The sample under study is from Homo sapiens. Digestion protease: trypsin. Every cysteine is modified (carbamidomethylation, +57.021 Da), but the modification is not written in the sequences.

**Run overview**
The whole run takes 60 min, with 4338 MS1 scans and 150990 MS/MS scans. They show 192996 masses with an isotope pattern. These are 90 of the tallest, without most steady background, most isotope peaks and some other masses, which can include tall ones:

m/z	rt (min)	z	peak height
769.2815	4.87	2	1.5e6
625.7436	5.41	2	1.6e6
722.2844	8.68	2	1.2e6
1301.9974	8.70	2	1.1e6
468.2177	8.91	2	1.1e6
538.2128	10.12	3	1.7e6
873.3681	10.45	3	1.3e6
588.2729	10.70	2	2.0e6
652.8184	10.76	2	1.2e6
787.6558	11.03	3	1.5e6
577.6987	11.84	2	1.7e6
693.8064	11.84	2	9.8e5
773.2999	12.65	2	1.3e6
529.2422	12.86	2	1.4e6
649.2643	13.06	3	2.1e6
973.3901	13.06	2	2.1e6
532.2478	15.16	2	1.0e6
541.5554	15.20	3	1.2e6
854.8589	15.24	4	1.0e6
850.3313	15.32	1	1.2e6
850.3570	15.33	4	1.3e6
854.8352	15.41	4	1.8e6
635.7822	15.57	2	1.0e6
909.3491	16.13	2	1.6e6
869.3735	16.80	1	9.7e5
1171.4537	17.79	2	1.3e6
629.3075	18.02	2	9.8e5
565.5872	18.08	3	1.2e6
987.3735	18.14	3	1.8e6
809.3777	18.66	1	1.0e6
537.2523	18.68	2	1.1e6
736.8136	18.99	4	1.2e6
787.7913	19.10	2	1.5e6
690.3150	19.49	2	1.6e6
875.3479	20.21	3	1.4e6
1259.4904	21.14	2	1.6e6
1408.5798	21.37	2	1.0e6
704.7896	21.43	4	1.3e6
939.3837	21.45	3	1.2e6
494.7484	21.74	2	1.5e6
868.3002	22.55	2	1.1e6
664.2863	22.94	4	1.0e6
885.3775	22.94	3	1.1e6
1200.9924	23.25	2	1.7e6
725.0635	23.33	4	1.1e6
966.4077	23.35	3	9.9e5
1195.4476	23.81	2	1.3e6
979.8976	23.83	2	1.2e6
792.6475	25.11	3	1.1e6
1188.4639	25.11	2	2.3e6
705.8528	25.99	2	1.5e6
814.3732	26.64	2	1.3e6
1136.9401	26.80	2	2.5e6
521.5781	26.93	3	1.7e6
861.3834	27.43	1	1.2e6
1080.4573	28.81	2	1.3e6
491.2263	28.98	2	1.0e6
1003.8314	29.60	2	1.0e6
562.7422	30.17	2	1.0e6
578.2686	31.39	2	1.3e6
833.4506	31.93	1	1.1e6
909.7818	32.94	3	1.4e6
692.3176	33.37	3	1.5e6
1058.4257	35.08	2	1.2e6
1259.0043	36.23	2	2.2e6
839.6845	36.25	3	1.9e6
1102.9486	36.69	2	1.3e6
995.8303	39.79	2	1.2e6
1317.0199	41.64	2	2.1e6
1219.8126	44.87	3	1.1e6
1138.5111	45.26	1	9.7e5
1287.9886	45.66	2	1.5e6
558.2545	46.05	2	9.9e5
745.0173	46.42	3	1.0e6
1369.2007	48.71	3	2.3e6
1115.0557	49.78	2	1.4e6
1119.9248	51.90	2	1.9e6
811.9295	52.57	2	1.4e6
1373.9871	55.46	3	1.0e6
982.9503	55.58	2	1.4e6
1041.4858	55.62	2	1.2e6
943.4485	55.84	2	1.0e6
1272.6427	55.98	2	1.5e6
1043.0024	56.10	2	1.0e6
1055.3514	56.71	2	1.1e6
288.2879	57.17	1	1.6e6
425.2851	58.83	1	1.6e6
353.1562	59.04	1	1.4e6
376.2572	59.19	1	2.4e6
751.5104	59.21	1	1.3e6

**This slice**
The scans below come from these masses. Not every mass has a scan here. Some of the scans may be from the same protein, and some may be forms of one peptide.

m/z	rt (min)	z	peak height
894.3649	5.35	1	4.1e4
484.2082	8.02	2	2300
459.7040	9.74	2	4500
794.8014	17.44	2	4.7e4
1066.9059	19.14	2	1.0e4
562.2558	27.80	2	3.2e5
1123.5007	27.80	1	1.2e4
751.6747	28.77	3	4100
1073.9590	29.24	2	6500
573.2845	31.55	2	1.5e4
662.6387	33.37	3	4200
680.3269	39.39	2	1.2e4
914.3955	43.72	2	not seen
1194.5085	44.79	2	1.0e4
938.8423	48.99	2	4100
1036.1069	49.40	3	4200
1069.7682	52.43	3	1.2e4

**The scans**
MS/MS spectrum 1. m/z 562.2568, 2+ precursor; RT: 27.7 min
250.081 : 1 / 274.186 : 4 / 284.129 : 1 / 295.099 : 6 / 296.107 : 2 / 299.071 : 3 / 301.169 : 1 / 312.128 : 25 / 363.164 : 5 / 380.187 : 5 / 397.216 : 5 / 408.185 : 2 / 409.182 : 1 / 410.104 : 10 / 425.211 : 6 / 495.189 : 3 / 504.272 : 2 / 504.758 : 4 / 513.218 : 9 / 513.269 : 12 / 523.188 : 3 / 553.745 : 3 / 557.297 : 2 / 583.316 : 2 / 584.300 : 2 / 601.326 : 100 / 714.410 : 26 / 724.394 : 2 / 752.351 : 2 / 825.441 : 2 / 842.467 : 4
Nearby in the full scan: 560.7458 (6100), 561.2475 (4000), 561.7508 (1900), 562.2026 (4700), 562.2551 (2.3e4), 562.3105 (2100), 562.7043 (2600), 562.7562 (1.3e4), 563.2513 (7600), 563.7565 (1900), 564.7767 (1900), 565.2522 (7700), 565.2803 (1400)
Fragment assignments:
y2+ +VR: 274.186
y4+ +TE: 504.272
y5+ +P: 601.326
y5++: 301.169
y6+ +I: 714.410
y7+ +Q: 842.467
b3+ +S[Phospho]NQ: 410.104
b4+ +I: 523.188
y5-H2O+: 583.316
y5-NH3+: 584.300
y7-NH3+: 825.441
b3-H3PO4+: 312.128
b4-H3PO4+: 425.211
b7-H3PO4+: 752.351
a4+: 495.189
p-H3PO4++: 513.269
p-NH3++: 553.745
Best hit: S[Phospho]NQIPTEVR
Assignment confidence: confident, 99%
From: FUN14 domain-containing protein 2 (FUNDC2, Q9BWH2)

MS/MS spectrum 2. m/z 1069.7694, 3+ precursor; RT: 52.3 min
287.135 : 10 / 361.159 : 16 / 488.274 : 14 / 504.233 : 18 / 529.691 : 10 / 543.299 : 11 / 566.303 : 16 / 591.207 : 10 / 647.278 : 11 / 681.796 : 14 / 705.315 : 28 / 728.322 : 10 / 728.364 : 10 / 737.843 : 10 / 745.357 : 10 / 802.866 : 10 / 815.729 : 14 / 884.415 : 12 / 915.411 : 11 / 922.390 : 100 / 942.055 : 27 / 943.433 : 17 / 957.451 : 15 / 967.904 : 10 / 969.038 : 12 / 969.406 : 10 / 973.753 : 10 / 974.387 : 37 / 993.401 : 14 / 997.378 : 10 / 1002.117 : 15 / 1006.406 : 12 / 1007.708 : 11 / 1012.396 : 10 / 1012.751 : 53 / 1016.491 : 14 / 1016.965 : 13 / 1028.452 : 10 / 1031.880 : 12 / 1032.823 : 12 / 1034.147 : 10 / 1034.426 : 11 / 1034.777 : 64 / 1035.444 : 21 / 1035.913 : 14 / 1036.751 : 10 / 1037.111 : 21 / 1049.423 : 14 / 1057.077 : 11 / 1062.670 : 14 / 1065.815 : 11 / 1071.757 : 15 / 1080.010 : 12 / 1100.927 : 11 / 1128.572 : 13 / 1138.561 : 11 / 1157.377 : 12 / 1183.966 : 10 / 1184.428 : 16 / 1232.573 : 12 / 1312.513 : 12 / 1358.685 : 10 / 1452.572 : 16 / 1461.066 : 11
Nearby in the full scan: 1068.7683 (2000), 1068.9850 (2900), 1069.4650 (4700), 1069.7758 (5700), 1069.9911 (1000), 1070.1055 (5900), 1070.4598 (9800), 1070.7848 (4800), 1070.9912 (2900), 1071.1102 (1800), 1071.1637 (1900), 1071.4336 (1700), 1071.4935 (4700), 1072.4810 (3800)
Fragment assignments:
y4+: 504.233
y7+ +GGS: 705.315
y18++: 969.406
y21++ +S[Phospho]M[Oxidation]D: 1183.966
y23++ +QE: 1312.513
y26++ +PSL: 1461.066
y26+++: 974.387
b17++: 1035.913
b26++: 1452.572
y2-NH3+: 287.135
y13-NH3++: 681.796
b5-H2O+: 566.303
b16-H3PO4++: 922.390
p-H3PO4+++: 1037.111
Best hit: [Acetyl]-MLPSLQES[Phospho]M[Oxidation]DGDEKELESSEEGGSAEER
Assignment confidence: doubtful, 30%
Next best: [Acetyl]-MLPS[Phospho]LQESM[Oxidation]DGDEKELESSEEGGSAEER (doubtful, 30%); [Acetyl]-MLPSLQESM[Oxidation]DGDEKELES[Phospho]SEEGGSAEER (doubtful, 10%); [Acetyl]-MLPSLQESM[Oxidation]DGDEKELESS[Phospho]EEGGSAEER (doubtful, 10%)
Positional isomers that this scan does not fully resolve.
From: Protein Njmu-R1 (C17orf75, Q9HAS0)

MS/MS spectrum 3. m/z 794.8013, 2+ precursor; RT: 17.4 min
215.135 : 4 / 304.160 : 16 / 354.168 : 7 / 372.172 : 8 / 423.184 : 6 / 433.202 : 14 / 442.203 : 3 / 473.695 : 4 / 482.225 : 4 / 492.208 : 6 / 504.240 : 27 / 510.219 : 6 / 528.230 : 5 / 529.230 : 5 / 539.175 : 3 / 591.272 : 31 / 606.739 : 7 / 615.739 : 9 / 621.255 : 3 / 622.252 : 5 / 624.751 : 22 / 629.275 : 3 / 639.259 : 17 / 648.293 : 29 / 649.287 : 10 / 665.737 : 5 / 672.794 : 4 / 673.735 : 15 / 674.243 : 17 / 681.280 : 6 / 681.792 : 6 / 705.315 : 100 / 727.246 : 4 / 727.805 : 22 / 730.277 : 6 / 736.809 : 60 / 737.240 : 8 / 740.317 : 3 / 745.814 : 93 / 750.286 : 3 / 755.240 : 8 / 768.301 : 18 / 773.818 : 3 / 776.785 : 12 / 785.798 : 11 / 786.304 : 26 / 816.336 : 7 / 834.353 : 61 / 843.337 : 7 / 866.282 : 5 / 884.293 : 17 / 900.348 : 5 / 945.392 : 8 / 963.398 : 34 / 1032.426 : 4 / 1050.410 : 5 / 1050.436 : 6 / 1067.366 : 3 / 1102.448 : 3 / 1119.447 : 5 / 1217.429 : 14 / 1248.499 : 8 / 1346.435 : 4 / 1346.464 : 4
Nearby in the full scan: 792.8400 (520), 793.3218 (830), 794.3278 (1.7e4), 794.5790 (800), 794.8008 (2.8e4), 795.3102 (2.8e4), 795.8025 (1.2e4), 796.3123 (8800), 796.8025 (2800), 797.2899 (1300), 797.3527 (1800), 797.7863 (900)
Fragment assignments:
y2+ +ER: 304.160
y3+ +E: 433.202
y4+ +A: 504.240
y5+ +S: 591.272
y6+ +G: 648.293
y7+ +G: 705.315
y8+ +E: 834.353
y9+ +E: 963.398
y10+ +S: 1050.436
y11+ +S[Phospho]: 1217.429
y12+ +E: 1346.464
y12++: 673.735
y13++ +L: 730.277
b3+ +ELE: 372.172
b4+ +S[Phospho]: 539.175
b6+ +SE: 755.240
b7+ +E: 884.293
y8-H2O+: 816.336
y9-H2O+: 945.392
y9-NH3++: 473.695
y10-H2O+: 1032.426
y11-H3PO4+: 1119.447
y12-H3PO4+: 1248.499
y12-H3PO4++: 624.751
b3-H2O+: 354.168
b5-H3PO4+: 528.230
b6-H2O+: 737.240
b7-H2O+: 866.282
b8-H3PO4+: 843.337
b9-H3PO4+: 900.348
b10-H2O+: 1067.366
a2+: 215.135
p-H3PO4++: 745.814
p-H2O++: 785.798
p-NH3++: 786.304
Best hit: ELES[Phospho]SEEGGSAEER
Assignment confidence: fairly confident, 95%
From: Protein Njmu-R1 (C17orf75, Q9HAS0)

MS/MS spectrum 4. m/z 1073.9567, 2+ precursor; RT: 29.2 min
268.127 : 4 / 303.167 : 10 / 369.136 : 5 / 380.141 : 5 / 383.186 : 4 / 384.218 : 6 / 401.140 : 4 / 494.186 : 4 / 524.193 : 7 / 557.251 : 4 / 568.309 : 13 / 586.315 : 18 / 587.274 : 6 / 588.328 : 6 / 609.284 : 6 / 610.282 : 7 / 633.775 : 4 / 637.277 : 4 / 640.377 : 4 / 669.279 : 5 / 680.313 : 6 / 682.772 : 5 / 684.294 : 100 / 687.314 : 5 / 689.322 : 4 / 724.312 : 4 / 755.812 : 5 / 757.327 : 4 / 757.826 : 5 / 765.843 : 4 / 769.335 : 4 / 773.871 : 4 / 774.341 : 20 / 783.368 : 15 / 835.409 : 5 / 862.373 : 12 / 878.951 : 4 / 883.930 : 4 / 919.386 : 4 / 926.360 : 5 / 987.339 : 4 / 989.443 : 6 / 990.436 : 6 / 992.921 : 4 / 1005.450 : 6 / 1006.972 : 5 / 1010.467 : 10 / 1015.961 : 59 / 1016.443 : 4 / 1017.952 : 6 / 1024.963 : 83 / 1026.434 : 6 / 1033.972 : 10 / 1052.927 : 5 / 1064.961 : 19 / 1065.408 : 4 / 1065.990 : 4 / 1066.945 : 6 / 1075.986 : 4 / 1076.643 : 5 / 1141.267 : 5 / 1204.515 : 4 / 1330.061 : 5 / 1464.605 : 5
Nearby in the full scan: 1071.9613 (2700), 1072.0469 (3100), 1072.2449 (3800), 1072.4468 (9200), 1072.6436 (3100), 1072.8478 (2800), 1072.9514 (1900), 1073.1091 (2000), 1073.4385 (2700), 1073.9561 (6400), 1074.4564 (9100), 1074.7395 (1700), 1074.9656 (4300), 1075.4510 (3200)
Fragment assignments:
y3+ +SS[Phospho]K: 401.140
y6+ +PSV: 684.294
y7+ +V: 783.368
y14++: 755.812
b3+ +TYD: 380.141
b5+ +SG: 524.193
b6+ +I: 637.277
b7+ +H: 774.341
b12+: 1204.515
b13++ +C: 682.772
y3-H3PO4+: 303.167
y6-H3PO4+: 586.315
y8-NH3+: 926.360
y9-H2O+: 1026.434
y17-H3PO4++: 835.409
a6+: 609.284
p-H3PO4++: 1024.963
p-H2O++: 1064.961
Best hit: TYDSGIHSGANTCVPSVSS[Phospho]K
Assignment confidence: tentative, 50%
Next best: TYDSGIHSGANTCVPSVS[Phospho]SK (tentative, 40%)
Positional isomers that this scan does not fully resolve.
From: Junction plakoglobin (JUP, P14923)

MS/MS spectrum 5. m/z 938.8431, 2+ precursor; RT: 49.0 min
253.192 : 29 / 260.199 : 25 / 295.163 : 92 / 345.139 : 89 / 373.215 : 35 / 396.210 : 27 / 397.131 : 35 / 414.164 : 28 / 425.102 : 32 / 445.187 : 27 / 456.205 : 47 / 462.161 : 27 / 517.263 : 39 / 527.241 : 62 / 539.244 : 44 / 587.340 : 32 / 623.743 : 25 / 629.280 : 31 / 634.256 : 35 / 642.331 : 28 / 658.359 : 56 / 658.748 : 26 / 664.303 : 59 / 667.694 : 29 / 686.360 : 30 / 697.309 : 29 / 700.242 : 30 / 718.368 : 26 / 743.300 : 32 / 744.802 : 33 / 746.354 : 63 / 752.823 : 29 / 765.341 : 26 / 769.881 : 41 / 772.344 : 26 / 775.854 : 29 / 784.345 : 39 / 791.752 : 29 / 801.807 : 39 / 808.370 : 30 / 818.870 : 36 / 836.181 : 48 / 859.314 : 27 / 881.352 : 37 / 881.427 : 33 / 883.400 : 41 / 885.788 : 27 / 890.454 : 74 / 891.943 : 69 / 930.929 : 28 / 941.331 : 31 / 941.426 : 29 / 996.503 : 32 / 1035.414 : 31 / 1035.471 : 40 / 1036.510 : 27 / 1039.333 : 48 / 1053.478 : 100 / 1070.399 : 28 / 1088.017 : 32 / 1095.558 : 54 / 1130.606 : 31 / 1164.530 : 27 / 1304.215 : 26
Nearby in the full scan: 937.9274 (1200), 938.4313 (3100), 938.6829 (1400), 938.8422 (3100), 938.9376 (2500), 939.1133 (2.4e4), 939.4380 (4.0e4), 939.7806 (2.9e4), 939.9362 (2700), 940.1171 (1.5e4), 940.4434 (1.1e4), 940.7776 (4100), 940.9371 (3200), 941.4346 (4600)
Fragment assignments:
y2+ +YL: 295.163
y3+ +T: 396.210
b3+ +SQE: 345.139
b9+: 1070.399
b4-H3PO4+: 414.164
b5-H3PO4+: 527.241
Best hit: SQES[Phospho]LTSQES[Phospho]EDTYL
Assignment confidence: tentative, 40%
Next best: SQESLTS[Phospho]QES[Phospho]EDTYL (doubtful, 20%); SQES[Phospho]LTS[Phospho]QESEDTYL (doubtful, 10%)
Positional isomers that this scan does not fully resolve.
From: TBC1 domain family member 10A (TBC1D10A, Q9BXI6), if the peptide is right

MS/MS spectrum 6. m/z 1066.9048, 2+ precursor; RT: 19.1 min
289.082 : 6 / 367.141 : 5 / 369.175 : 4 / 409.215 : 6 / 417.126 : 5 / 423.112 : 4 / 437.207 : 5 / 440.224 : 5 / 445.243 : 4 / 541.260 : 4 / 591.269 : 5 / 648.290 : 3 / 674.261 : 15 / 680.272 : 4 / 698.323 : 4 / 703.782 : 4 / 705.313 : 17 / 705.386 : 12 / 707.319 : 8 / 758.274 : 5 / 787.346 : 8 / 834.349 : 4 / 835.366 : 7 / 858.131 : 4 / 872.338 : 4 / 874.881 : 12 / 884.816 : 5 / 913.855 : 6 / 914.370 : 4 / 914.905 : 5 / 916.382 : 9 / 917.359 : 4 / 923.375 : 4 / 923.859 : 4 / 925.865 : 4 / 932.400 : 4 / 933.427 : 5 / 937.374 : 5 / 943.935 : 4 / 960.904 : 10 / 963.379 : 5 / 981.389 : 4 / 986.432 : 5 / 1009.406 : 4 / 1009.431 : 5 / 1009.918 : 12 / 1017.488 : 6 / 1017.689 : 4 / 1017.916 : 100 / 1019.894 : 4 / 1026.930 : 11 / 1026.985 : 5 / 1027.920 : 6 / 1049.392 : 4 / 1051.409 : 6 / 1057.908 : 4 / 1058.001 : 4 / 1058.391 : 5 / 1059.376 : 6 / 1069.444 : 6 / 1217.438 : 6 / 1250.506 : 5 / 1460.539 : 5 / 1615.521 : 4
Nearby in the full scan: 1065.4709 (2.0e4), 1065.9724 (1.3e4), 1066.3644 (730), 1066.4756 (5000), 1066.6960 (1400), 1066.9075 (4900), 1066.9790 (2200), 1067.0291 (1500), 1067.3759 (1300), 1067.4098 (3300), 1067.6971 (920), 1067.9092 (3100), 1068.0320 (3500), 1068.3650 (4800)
Compared with scan 3, the neutral mass is about 544.21 Da heavier. Shared peaks include that scan's y5+, y6+, y7+, y8+ and y11+. Shifted by that mass: scan 3's b3+ to 916.382 (b8+ here).
Fragment assignments:
y5+: 591.269
y6+ +G: 648.290
y7+ +G: 705.313
y8+ +E: 834.349
y11+ +SS[Phospho]E: 1217.438
y16++: 923.375
y18++ +GD: 1009.406
b4+: 417.126
b6+ +KE: 674.261
b7+ +L: 787.346
b8+ +E: 916.382
y16-H2O++: 914.370
p-H3PO4++: 1017.916
p-H2O++: 1057.908
p-NH3++: 1058.391
Best hit: DGDEKELESS[Phospho]EEGGSAEER
Assignment confidence: tentative, 55%
Next best: DGDEKELES[Phospho]SEEGGSAEER (tentative, 45%)
Positional isomers that this scan does not fully resolve.
From: Protein Njmu-R1 (C17orf75, Q9HAS0)

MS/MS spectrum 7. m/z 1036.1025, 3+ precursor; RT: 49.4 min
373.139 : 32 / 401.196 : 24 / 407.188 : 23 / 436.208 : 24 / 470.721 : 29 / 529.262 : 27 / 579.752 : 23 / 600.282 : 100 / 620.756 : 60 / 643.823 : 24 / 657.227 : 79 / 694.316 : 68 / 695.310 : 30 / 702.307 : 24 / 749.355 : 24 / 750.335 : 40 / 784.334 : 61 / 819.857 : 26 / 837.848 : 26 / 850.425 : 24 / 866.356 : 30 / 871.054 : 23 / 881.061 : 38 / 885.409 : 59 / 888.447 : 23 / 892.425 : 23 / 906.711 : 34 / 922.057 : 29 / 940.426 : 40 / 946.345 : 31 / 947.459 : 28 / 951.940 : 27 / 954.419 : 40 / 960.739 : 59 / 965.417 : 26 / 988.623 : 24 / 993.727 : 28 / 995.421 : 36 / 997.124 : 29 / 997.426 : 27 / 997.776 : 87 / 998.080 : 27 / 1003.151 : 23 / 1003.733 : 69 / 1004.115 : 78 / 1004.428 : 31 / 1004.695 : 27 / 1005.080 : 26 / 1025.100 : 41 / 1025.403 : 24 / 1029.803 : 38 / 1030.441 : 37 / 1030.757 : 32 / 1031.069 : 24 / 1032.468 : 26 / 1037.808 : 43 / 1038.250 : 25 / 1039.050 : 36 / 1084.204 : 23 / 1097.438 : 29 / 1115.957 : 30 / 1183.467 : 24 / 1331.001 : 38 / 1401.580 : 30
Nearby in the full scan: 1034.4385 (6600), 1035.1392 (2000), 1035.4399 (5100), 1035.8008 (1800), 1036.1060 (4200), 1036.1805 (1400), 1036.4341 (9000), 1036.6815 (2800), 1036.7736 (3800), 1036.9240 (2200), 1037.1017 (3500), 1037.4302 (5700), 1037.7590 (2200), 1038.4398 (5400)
Fragment assignments: -
Best hit: unknown

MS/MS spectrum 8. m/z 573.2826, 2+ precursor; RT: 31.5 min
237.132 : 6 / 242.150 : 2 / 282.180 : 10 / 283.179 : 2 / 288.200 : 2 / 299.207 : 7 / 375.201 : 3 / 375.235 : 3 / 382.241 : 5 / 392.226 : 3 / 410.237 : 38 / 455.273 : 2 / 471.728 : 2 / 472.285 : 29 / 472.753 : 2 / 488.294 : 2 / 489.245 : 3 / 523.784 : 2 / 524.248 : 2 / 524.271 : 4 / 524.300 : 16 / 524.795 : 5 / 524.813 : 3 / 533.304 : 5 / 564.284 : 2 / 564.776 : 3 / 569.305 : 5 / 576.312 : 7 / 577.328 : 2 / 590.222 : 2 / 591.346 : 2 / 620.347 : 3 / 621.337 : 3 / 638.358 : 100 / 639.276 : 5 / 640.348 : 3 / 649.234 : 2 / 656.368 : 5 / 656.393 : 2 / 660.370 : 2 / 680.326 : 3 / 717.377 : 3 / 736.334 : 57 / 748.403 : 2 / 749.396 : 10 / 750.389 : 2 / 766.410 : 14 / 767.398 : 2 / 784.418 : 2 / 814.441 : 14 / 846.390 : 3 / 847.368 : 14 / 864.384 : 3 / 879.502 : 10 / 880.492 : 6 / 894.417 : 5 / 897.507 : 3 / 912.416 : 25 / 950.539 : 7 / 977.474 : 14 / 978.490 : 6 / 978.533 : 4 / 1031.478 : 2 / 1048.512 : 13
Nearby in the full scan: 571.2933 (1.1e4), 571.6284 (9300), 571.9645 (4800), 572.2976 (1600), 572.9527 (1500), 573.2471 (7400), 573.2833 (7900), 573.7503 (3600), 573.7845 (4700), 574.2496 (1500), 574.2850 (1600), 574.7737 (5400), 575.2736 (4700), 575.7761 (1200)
Fragment assignments:
y2+ +IR: 288.200
y3+ +S: 375.235
y4+ +P: 472.285
y5+ +S[Phospho]: 639.276
y6+ +P: 736.334
y7+ +Q: 864.384
y8+ +L: 977.474
y8++: 489.245
y9+ +A: 1048.512
b3+ +PAL: 282.180
b4+ +Q: 410.237
y6-H3PO4+: 638.358
y7-H3PO4+: 766.410
y7-H2O+: 846.390
y7-NH3+: 847.368
y8-H3PO4+: 879.502
y9-H3PO4+: 950.539
y9-NH3+: 1031.478
b4-H2O+: 392.226
b6-H3PO4+: 576.312
a4+: 382.241
p-H3PO4++: 524.300
p-H2O++: 564.284
p-NH3++: 564.776
int. LQ: 242.150
Best hit: PALQPS[Phospho]PSIR
Assignment confidence: confident, 99%
From: TBC1 domain family member 10A (TBC1D10A, Q9BXI6)

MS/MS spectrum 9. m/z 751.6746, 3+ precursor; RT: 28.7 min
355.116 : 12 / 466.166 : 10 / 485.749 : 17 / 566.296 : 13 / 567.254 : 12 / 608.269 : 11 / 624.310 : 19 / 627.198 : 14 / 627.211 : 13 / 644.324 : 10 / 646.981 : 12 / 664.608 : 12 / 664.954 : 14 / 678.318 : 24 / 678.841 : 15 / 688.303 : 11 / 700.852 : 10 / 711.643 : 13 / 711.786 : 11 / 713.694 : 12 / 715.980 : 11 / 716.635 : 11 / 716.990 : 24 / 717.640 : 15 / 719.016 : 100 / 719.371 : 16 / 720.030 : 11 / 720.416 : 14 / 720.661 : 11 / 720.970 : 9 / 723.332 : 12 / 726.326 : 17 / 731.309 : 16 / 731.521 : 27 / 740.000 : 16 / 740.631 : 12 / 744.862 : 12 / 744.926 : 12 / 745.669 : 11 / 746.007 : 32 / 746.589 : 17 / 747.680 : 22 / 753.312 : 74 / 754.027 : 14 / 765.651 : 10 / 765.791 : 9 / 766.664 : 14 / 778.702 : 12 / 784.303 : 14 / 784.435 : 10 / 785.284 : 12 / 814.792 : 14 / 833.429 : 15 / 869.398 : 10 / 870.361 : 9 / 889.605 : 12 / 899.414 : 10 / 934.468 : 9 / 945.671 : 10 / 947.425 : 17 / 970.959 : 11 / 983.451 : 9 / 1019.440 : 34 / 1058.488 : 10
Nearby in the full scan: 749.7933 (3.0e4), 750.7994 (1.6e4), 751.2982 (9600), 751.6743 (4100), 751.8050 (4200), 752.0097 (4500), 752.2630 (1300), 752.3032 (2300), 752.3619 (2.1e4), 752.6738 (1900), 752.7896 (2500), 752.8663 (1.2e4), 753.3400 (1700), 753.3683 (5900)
Fragment assignments:
y8+: 833.429
y9++ +H: 485.749
y18++: 1019.440
b5+: 627.198
p-H3PO4+++: 719.016
p-H2O+++: 745.669
p-NH3+++: 746.007
Best hit: SKS[Phospho]EDSALFTHHSLGSEVNK
Assignment confidence: tentative, 45%
Next best: S[Phospho]KSEDSALFTHHSLGSEVNK (doubtful, 30%); SKSEDS[Phospho]ALFTHHSLGSEVNK (doubtful, 5%); SKSEDSALFT[Phospho]HHSLGSEVNK (doubtful, 5%)
Positional isomers that this scan does not fully resolve.
From: DNA endonuclease RBBP8 (RBBP8, Q99708)

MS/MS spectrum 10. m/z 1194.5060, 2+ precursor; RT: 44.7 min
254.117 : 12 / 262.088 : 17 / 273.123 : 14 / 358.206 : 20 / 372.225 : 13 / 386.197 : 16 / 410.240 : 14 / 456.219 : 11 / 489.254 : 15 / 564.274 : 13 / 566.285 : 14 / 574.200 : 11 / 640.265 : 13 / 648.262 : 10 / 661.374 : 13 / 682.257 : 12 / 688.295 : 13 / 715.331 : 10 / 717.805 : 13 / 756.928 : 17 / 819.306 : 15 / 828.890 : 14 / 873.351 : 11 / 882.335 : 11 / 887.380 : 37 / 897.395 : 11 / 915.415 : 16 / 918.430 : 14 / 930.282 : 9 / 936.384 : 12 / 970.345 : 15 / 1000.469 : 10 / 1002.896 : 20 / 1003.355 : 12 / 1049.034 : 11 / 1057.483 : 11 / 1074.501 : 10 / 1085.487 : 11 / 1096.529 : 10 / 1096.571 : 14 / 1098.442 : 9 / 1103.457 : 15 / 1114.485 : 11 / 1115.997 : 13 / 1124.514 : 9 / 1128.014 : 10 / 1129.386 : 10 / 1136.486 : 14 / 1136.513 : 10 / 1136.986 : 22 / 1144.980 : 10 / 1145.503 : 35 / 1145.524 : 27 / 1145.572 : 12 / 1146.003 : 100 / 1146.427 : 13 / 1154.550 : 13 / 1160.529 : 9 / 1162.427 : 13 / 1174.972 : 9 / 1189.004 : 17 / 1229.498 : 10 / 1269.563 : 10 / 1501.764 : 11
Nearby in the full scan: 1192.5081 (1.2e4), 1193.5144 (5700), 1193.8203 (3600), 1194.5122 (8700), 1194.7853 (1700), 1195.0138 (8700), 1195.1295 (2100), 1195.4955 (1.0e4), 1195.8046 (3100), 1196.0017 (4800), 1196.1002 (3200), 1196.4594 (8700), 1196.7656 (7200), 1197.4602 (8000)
Fragment assignments:
y9+: 1098.442
y10+ +M: 1229.498
y16++: 936.384
b3+ +ASN: 273.123
b4+ +I: 386.197
y6-H3PO4+: 715.331
y9-H3PO4+: 1000.469
y16-H3PO4++: 887.380
a4+: 358.206
p-H3PO4++: 1145.524
Best hit: ASNIMPSSSFHMSPTS[Phospho]NEDLR
Assignment confidence: tentative, 50%
Next best: ASNIMPSSSFHMS[Phospho]PTSNEDLR (doubtful, 35%); ASNIMPSSSFHMSPT[Phospho]SNEDLR (doubtful, 5%)
Positional isomers that this scan does not fully resolve.
From: Rab11 family-interacting protein 2 (RAB11FIP2, Q7L804)

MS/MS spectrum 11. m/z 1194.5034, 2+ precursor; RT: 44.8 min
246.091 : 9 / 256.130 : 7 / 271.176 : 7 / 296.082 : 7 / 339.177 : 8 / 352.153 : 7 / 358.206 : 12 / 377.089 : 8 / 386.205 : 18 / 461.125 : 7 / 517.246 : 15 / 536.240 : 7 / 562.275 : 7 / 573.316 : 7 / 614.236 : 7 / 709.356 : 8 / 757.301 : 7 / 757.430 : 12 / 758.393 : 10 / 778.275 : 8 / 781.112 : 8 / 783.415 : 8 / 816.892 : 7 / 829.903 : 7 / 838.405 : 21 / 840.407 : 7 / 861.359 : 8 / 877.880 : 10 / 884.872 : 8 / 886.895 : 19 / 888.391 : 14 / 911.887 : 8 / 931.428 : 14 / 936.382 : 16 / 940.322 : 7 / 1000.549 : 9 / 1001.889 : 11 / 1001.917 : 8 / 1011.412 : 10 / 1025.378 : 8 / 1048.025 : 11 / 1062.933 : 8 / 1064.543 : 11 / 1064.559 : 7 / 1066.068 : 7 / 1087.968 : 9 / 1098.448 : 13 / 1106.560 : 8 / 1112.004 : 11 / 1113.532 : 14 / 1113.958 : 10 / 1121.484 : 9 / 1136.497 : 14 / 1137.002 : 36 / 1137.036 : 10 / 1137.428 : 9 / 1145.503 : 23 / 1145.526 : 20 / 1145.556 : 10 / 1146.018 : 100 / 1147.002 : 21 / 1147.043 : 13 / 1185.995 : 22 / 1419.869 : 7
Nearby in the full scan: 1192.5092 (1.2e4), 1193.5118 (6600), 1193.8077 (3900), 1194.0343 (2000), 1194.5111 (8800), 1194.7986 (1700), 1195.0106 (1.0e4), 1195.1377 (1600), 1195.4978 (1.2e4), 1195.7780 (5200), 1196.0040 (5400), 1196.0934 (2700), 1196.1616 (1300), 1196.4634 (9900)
Fragment assignments:
y8+: 1011.412
y9+ +S: 1098.448
y12++ +FHM: 757.301
y16++: 936.382
y17++ +M: 1001.917
b4+: 386.205
b5+ +M: 517.246
y2-NH3+: 271.176
a4+: 358.206
p-H3PO4++: 1145.526
p-NH3++: 1185.995
Best hit: ASNIMPSSSFHMSPTS[Phospho]NEDLR
Assignment confidence: tentative, 55%
Next best: ASNIMPSSSFHMS[Phospho]PTSNEDLR (doubtful, 20%); ASNIMPSSSFHMSPT[Phospho]SNEDLR (doubtful, 15%)
Positional isomers that this scan does not fully resolve.
From: Rab11 family-interacting protein 2 (RAB11FIP2, Q7L804)

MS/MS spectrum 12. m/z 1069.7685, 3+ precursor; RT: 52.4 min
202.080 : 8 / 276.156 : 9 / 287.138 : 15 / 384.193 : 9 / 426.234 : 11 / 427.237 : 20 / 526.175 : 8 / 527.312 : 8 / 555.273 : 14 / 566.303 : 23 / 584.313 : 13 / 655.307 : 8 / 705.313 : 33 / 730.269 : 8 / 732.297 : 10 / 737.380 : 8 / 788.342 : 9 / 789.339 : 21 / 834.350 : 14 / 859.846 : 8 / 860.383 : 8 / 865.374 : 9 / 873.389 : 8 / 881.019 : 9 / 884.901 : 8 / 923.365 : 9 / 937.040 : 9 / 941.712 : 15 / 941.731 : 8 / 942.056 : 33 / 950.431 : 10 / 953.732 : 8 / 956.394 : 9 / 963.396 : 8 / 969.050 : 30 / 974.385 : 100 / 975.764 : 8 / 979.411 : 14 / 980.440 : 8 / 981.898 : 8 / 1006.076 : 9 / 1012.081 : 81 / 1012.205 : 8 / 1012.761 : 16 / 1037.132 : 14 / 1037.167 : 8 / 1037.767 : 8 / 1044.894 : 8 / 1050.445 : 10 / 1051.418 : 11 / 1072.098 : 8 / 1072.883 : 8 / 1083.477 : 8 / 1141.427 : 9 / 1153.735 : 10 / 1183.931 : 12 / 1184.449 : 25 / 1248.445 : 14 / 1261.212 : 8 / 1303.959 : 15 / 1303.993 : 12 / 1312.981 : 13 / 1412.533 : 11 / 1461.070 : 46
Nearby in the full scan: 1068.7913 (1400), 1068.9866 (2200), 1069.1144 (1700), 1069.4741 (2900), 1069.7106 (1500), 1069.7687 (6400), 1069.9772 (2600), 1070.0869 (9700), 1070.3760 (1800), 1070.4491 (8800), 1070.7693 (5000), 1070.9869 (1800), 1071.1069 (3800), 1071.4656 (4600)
Compared with scan 3, this peptide measures about 1618.70 Da heavier. Recurring here: that scan's y7+, y8+, y9+, y10+ and y13++.
Fragment assignments:
y7+: 705.313
y8+ +E: 834.350
y9+ +E: 963.396
y10+ +S: 1050.445
y13++ +LES[Phospho]: 730.269
y16++ +EKE: 923.365
y21++: 1183.931
y22++ +E: 1248.445
y25++ +SLQ: 1412.533
y26++ +P: 1461.070
y26+++: 974.385
y27+++ +L: 1012.081
b2+ +[Acetyl]-ML: 287.138
b3+ +P: 384.193
b5+ +SL: 584.313
y23-NH3++: 1303.993
b5-H2O+: 566.303
int. GGS: 202.080
int. PSLQ: 426.234
int. PSLQE: 555.273
Best hit: [Acetyl]-MLPSLQESM[Oxidation]DGDEKELES[Phospho]SEEGGSAEER
Assignment confidence: tentative, 50%
Next best: [Acetyl]-MLPSLQESM[Oxidation]DGDEKELESS[Phospho]EEGGSAEER (doubtful, 35%)
Positional isomers that this scan does not fully resolve.
From: Protein Njmu-R1 (C17orf75, Q9HAS0)

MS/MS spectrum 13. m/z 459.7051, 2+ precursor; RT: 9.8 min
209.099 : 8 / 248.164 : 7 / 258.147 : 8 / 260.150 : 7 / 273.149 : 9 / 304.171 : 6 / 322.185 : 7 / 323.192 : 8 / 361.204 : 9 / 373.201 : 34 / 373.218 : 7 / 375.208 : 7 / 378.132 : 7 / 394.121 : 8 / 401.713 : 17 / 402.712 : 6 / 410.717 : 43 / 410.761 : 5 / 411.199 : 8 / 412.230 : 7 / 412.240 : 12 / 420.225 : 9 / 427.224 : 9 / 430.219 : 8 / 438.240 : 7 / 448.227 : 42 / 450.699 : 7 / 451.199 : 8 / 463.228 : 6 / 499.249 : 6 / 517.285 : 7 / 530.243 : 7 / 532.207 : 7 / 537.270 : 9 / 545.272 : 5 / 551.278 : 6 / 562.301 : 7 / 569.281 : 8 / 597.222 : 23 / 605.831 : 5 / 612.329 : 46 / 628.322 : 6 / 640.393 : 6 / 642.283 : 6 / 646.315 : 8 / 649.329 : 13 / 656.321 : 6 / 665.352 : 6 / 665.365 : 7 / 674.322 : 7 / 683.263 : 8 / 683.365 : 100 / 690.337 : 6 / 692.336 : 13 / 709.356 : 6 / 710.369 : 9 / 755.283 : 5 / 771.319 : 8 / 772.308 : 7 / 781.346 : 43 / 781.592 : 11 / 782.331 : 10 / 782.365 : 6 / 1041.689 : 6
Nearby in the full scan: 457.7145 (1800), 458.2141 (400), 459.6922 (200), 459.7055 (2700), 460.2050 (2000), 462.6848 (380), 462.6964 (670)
Fragment assignments:
y3+ +PEK: 373.201
y5+ +GS[Phospho]: 597.222
y7+ +AL: 781.346
b2+ +HA: 209.099
b3+ +L: 322.185
b7+: 772.308
y2-H2O+: 258.147
y5-H3PO4+: 499.249
y6-H3PO4+: 612.329
y7-H3PO4+: 683.365
b3-H2O+: 304.171
b4-H2O+: 361.204
b5-H3PO4+: 448.227
b6-H3PO4+: 545.272
b6-H3PO4++: 273.149
b7-H3PO4+: 674.322
p-H3PO4++: 410.717
p-H2O++: 450.699
p-NH3++: 451.199
Best hit: HALGS[Phospho]PEK
Assignment confidence: confident, 99%
From: TBC1 domain family member 10A (TBC1D10A, Q9BXI6)

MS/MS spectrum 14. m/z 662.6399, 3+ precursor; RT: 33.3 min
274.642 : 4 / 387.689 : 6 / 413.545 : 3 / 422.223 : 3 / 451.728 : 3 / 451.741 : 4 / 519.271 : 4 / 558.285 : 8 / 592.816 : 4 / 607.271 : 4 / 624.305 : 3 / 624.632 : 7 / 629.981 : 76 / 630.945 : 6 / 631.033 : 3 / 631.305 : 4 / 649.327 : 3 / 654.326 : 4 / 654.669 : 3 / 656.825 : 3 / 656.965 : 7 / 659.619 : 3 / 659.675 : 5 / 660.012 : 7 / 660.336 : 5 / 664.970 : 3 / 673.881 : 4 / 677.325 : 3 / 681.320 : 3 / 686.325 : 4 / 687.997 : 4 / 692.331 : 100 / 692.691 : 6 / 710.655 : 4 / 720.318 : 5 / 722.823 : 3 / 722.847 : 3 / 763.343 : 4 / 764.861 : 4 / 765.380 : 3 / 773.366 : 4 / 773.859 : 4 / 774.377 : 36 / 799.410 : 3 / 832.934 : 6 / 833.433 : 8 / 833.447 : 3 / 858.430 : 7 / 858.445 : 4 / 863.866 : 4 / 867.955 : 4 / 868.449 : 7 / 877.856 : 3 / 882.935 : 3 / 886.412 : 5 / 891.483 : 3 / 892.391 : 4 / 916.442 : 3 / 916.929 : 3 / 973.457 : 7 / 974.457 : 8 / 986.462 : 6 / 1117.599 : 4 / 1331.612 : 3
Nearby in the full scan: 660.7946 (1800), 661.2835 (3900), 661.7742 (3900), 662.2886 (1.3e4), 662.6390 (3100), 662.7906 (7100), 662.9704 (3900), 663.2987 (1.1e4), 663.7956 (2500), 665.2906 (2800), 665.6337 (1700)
Fragment assignments: -
Best hit: no confident match

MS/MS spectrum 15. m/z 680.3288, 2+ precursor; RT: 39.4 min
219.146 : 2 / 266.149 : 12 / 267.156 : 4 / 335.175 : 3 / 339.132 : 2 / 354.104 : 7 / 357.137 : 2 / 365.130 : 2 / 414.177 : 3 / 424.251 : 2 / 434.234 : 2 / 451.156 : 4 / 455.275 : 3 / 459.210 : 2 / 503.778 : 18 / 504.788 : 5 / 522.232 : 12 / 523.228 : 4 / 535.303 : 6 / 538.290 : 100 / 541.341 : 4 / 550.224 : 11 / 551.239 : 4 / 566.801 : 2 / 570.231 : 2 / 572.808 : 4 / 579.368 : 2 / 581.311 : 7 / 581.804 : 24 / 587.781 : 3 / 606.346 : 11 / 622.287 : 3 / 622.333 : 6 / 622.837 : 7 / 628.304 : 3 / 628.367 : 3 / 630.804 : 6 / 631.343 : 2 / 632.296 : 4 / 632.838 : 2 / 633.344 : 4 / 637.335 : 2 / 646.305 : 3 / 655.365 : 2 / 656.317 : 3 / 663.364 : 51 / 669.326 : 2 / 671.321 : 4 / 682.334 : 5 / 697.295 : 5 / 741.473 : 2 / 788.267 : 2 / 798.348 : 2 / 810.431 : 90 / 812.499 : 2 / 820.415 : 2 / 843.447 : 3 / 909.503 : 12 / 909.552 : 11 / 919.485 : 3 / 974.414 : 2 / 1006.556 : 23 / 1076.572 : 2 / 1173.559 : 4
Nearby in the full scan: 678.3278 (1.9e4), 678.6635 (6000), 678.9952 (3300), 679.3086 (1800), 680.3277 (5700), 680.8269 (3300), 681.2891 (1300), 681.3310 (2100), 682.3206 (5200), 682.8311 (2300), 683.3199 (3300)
Fragment assignments:
y5+: 535.303
y6+ +A: 606.346
y7+ +G: 663.364
y8+ +F: 810.431
y9+ +V: 909.503
y10+ +P: 1006.556
y10++: 503.778
y11+ +S[Phospho]: 1173.559
y12++ +S: 630.804
b3+ +VSS[Phospho]: 354.104
b4+ +P: 451.156
b5+ +V: 550.224
b6+ +F: 697.295
y11-H3PO4++: 538.290
y12-H3PO4++: 581.804
y12-NH3++: 622.287
a5+: 522.232
p-H3PO4++: 631.343
p-H2O++: 671.321
Best hit: VSS[Phospho]PVFGATSSIK
Assignment confidence: confident, 99%
From: DNA endonuclease RBBP8 (RBBP8, Q99708)

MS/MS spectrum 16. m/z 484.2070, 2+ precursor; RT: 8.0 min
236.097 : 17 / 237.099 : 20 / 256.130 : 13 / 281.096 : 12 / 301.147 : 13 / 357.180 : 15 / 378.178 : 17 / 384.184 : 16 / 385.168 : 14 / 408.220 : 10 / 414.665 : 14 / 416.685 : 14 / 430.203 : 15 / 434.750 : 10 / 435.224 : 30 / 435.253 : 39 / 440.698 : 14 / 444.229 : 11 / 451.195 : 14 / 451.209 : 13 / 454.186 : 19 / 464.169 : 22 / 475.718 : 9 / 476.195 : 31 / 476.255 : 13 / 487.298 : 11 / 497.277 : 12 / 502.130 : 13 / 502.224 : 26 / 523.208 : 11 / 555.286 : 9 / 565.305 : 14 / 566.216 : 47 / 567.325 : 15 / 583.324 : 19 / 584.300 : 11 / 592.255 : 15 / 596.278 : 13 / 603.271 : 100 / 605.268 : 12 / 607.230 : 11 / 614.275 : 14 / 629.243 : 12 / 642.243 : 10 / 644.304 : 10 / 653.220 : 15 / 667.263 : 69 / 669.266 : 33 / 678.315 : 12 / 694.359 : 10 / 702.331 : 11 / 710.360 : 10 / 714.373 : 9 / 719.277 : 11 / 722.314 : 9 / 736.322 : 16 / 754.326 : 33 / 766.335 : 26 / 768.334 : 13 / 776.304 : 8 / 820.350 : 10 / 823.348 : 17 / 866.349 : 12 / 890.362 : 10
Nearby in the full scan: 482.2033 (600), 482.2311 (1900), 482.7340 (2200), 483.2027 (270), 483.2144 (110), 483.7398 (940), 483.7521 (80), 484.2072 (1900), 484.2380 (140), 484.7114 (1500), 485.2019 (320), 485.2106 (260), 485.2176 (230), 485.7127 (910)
Fragment assignments: -
Best hit: none found

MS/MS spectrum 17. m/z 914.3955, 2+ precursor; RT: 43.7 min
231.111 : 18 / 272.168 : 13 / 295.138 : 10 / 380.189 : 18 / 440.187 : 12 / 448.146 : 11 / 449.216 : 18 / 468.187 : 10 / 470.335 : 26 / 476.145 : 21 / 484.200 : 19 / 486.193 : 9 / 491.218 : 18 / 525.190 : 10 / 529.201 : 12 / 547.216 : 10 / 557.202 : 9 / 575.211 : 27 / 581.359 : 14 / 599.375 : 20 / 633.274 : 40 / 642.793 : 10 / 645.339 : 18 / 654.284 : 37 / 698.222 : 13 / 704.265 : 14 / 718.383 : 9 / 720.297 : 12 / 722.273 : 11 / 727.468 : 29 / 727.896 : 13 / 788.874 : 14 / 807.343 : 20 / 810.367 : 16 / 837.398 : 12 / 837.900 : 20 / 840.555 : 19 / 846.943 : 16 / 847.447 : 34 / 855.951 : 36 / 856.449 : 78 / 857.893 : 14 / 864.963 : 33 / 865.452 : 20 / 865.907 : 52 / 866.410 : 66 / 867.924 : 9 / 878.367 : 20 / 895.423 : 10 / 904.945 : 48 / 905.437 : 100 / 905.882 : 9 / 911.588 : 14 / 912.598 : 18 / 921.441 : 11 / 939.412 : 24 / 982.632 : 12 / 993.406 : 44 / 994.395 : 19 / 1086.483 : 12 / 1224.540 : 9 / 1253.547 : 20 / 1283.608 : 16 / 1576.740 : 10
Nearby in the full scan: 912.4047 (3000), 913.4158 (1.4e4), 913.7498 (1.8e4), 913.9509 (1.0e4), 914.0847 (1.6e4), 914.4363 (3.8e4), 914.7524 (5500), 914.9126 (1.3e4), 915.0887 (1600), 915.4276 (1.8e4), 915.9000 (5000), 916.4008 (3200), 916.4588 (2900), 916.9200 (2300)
Fragment assignments:
y2+ +PR: 272.168
y5+ +PPS[Phospho]: 633.274
y6+ +S: 720.297
y7+ +S: 807.343
y8+ +A: 878.367
y9+ +D: 993.406
y11+ +FI: 1253.547
b4+: 476.145
b5+ +V: 575.211
b6+ +F: 722.273
y9-H3PO4+: 895.423
b5-H2O+: 557.202
b6-H2O+: 704.265
a4+: 448.146
a5+: 547.216
p-NH3++: 905.882
Best hit: EADCVFIDASSPPS[Phospho]PR
Assignment confidence: fairly confident, 90%
From: Roundabout homolog 4 (ROBO4, Q8WZ75)

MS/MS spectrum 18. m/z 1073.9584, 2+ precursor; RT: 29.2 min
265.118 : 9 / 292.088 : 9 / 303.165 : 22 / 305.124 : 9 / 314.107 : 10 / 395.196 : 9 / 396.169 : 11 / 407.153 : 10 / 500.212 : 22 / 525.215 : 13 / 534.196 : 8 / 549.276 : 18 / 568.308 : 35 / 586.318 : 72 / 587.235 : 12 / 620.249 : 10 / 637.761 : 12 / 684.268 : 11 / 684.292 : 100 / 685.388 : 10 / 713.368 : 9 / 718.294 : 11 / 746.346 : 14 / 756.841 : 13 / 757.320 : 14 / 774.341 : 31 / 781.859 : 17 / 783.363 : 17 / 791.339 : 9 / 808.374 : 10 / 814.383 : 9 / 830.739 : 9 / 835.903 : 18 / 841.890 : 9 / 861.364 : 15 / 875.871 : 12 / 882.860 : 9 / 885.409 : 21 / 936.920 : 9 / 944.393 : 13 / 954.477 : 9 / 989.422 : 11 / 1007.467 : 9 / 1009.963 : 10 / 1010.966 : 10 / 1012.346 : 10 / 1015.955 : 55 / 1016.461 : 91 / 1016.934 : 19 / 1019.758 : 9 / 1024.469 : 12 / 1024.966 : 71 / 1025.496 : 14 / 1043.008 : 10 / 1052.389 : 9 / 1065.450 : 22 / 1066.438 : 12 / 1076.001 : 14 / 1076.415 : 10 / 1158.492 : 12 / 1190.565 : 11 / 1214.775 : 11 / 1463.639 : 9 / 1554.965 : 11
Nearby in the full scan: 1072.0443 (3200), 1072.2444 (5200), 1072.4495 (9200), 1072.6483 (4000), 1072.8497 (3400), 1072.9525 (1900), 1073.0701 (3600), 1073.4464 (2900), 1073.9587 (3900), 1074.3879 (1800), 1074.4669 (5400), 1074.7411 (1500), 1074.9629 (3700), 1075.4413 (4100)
Fragment assignments:
y2+ +S[Phospho]K: 314.107
y4+ +VS: 500.212
y5+ +S: 587.235
y6+ +P: 684.292
y7+ +V: 783.363
y10+ +NTC: 1158.492
b2+ +TY: 265.118
b7+: 774.341
b8+ +S: 861.364
b10+ +GA: 989.422
b14+: 1463.639
y3-H3PO4+: 303.165
y6-H3PO4+: 586.318
y7-H3PO4+: 685.388
y17-NH3++: 875.871
a7+: 746.346
p-H3PO4++: 1024.966
p-NH3++: 1065.450
Best hit: TYDSGIHSGANTCVPSVSS[Phospho]K
Assignment confidence: fairly confident, 85%
Next best: TYDSGIHSGANTCVPSVS[Phospho]SK (doubtful, 15%)
Positional isomers that this scan does not fully resolve.
From: Junction plakoglobin (JUP, P14923)

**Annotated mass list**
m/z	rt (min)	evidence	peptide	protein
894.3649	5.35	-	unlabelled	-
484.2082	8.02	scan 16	unlabelled	-
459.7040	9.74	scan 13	HALGS[Phospho]PEK	TBC1D10A
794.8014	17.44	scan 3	ELES[Phospho]SEEGGSAEER	C17orf75
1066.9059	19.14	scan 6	DGDEKELESS[Phospho]EEGGSAEER (site uncertain)	C17orf75
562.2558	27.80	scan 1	S[Phospho]NQIPTEVR	FUNDC2
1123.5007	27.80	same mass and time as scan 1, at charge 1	S[Phospho]NQIPTEVR	FUNDC2
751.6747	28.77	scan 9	SKS[Phospho]EDSALFTHHSLGSEVNK (site uncertain)	RBBP8
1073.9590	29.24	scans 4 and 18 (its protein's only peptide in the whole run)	TYDSGIHSGANTCVPSVSS[Phospho]K (site uncertain)	JUP (rests on one peptide)
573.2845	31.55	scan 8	PALQPS[Phospho]PSIR	TBC1D10A
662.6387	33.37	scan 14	unlabelled	-
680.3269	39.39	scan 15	VSS[Phospho]PVFGATSSIK	RBBP8
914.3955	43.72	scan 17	EADCVFIDASSPPS[Phospho]PR	ROBO4
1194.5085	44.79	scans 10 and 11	ASNIMPSSSFHMSPTS[Phospho]NEDLR (site uncertain)	RAB11FIP2
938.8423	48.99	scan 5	SQES[Phospho]LTSQES[Phospho]EDTYL (only a guess)	TBC1D10A, if the peptide is right
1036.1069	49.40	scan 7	unlabelled	-
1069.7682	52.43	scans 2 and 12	[Acetyl]-MLPSLQESM[Oxidation]DGDEKELES[Phospho]SEEGGSAEER (site uncertain)	C17orf75

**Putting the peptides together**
- Scans 2, 3, 6 and 12: 3 peptides of Protein Njmu-R1 (C17orf75, Q9HAS0). These scans cover residues 1-28 of its 396 residues.
- Scans 8 and 13: 2 peptides of TBC1 domain family member 10A (TBC1D10A, Q9BXI6). These scans cover residues 313-320 and 402-411 of its 508 residues. Scan 5 may belong here too.
- Scans 9 and 15: 2 peptides of DNA endonuclease RBBP8 (RBBP8, Q99708). These scans cover residues 325-337 and 377-396 of its 897 residues.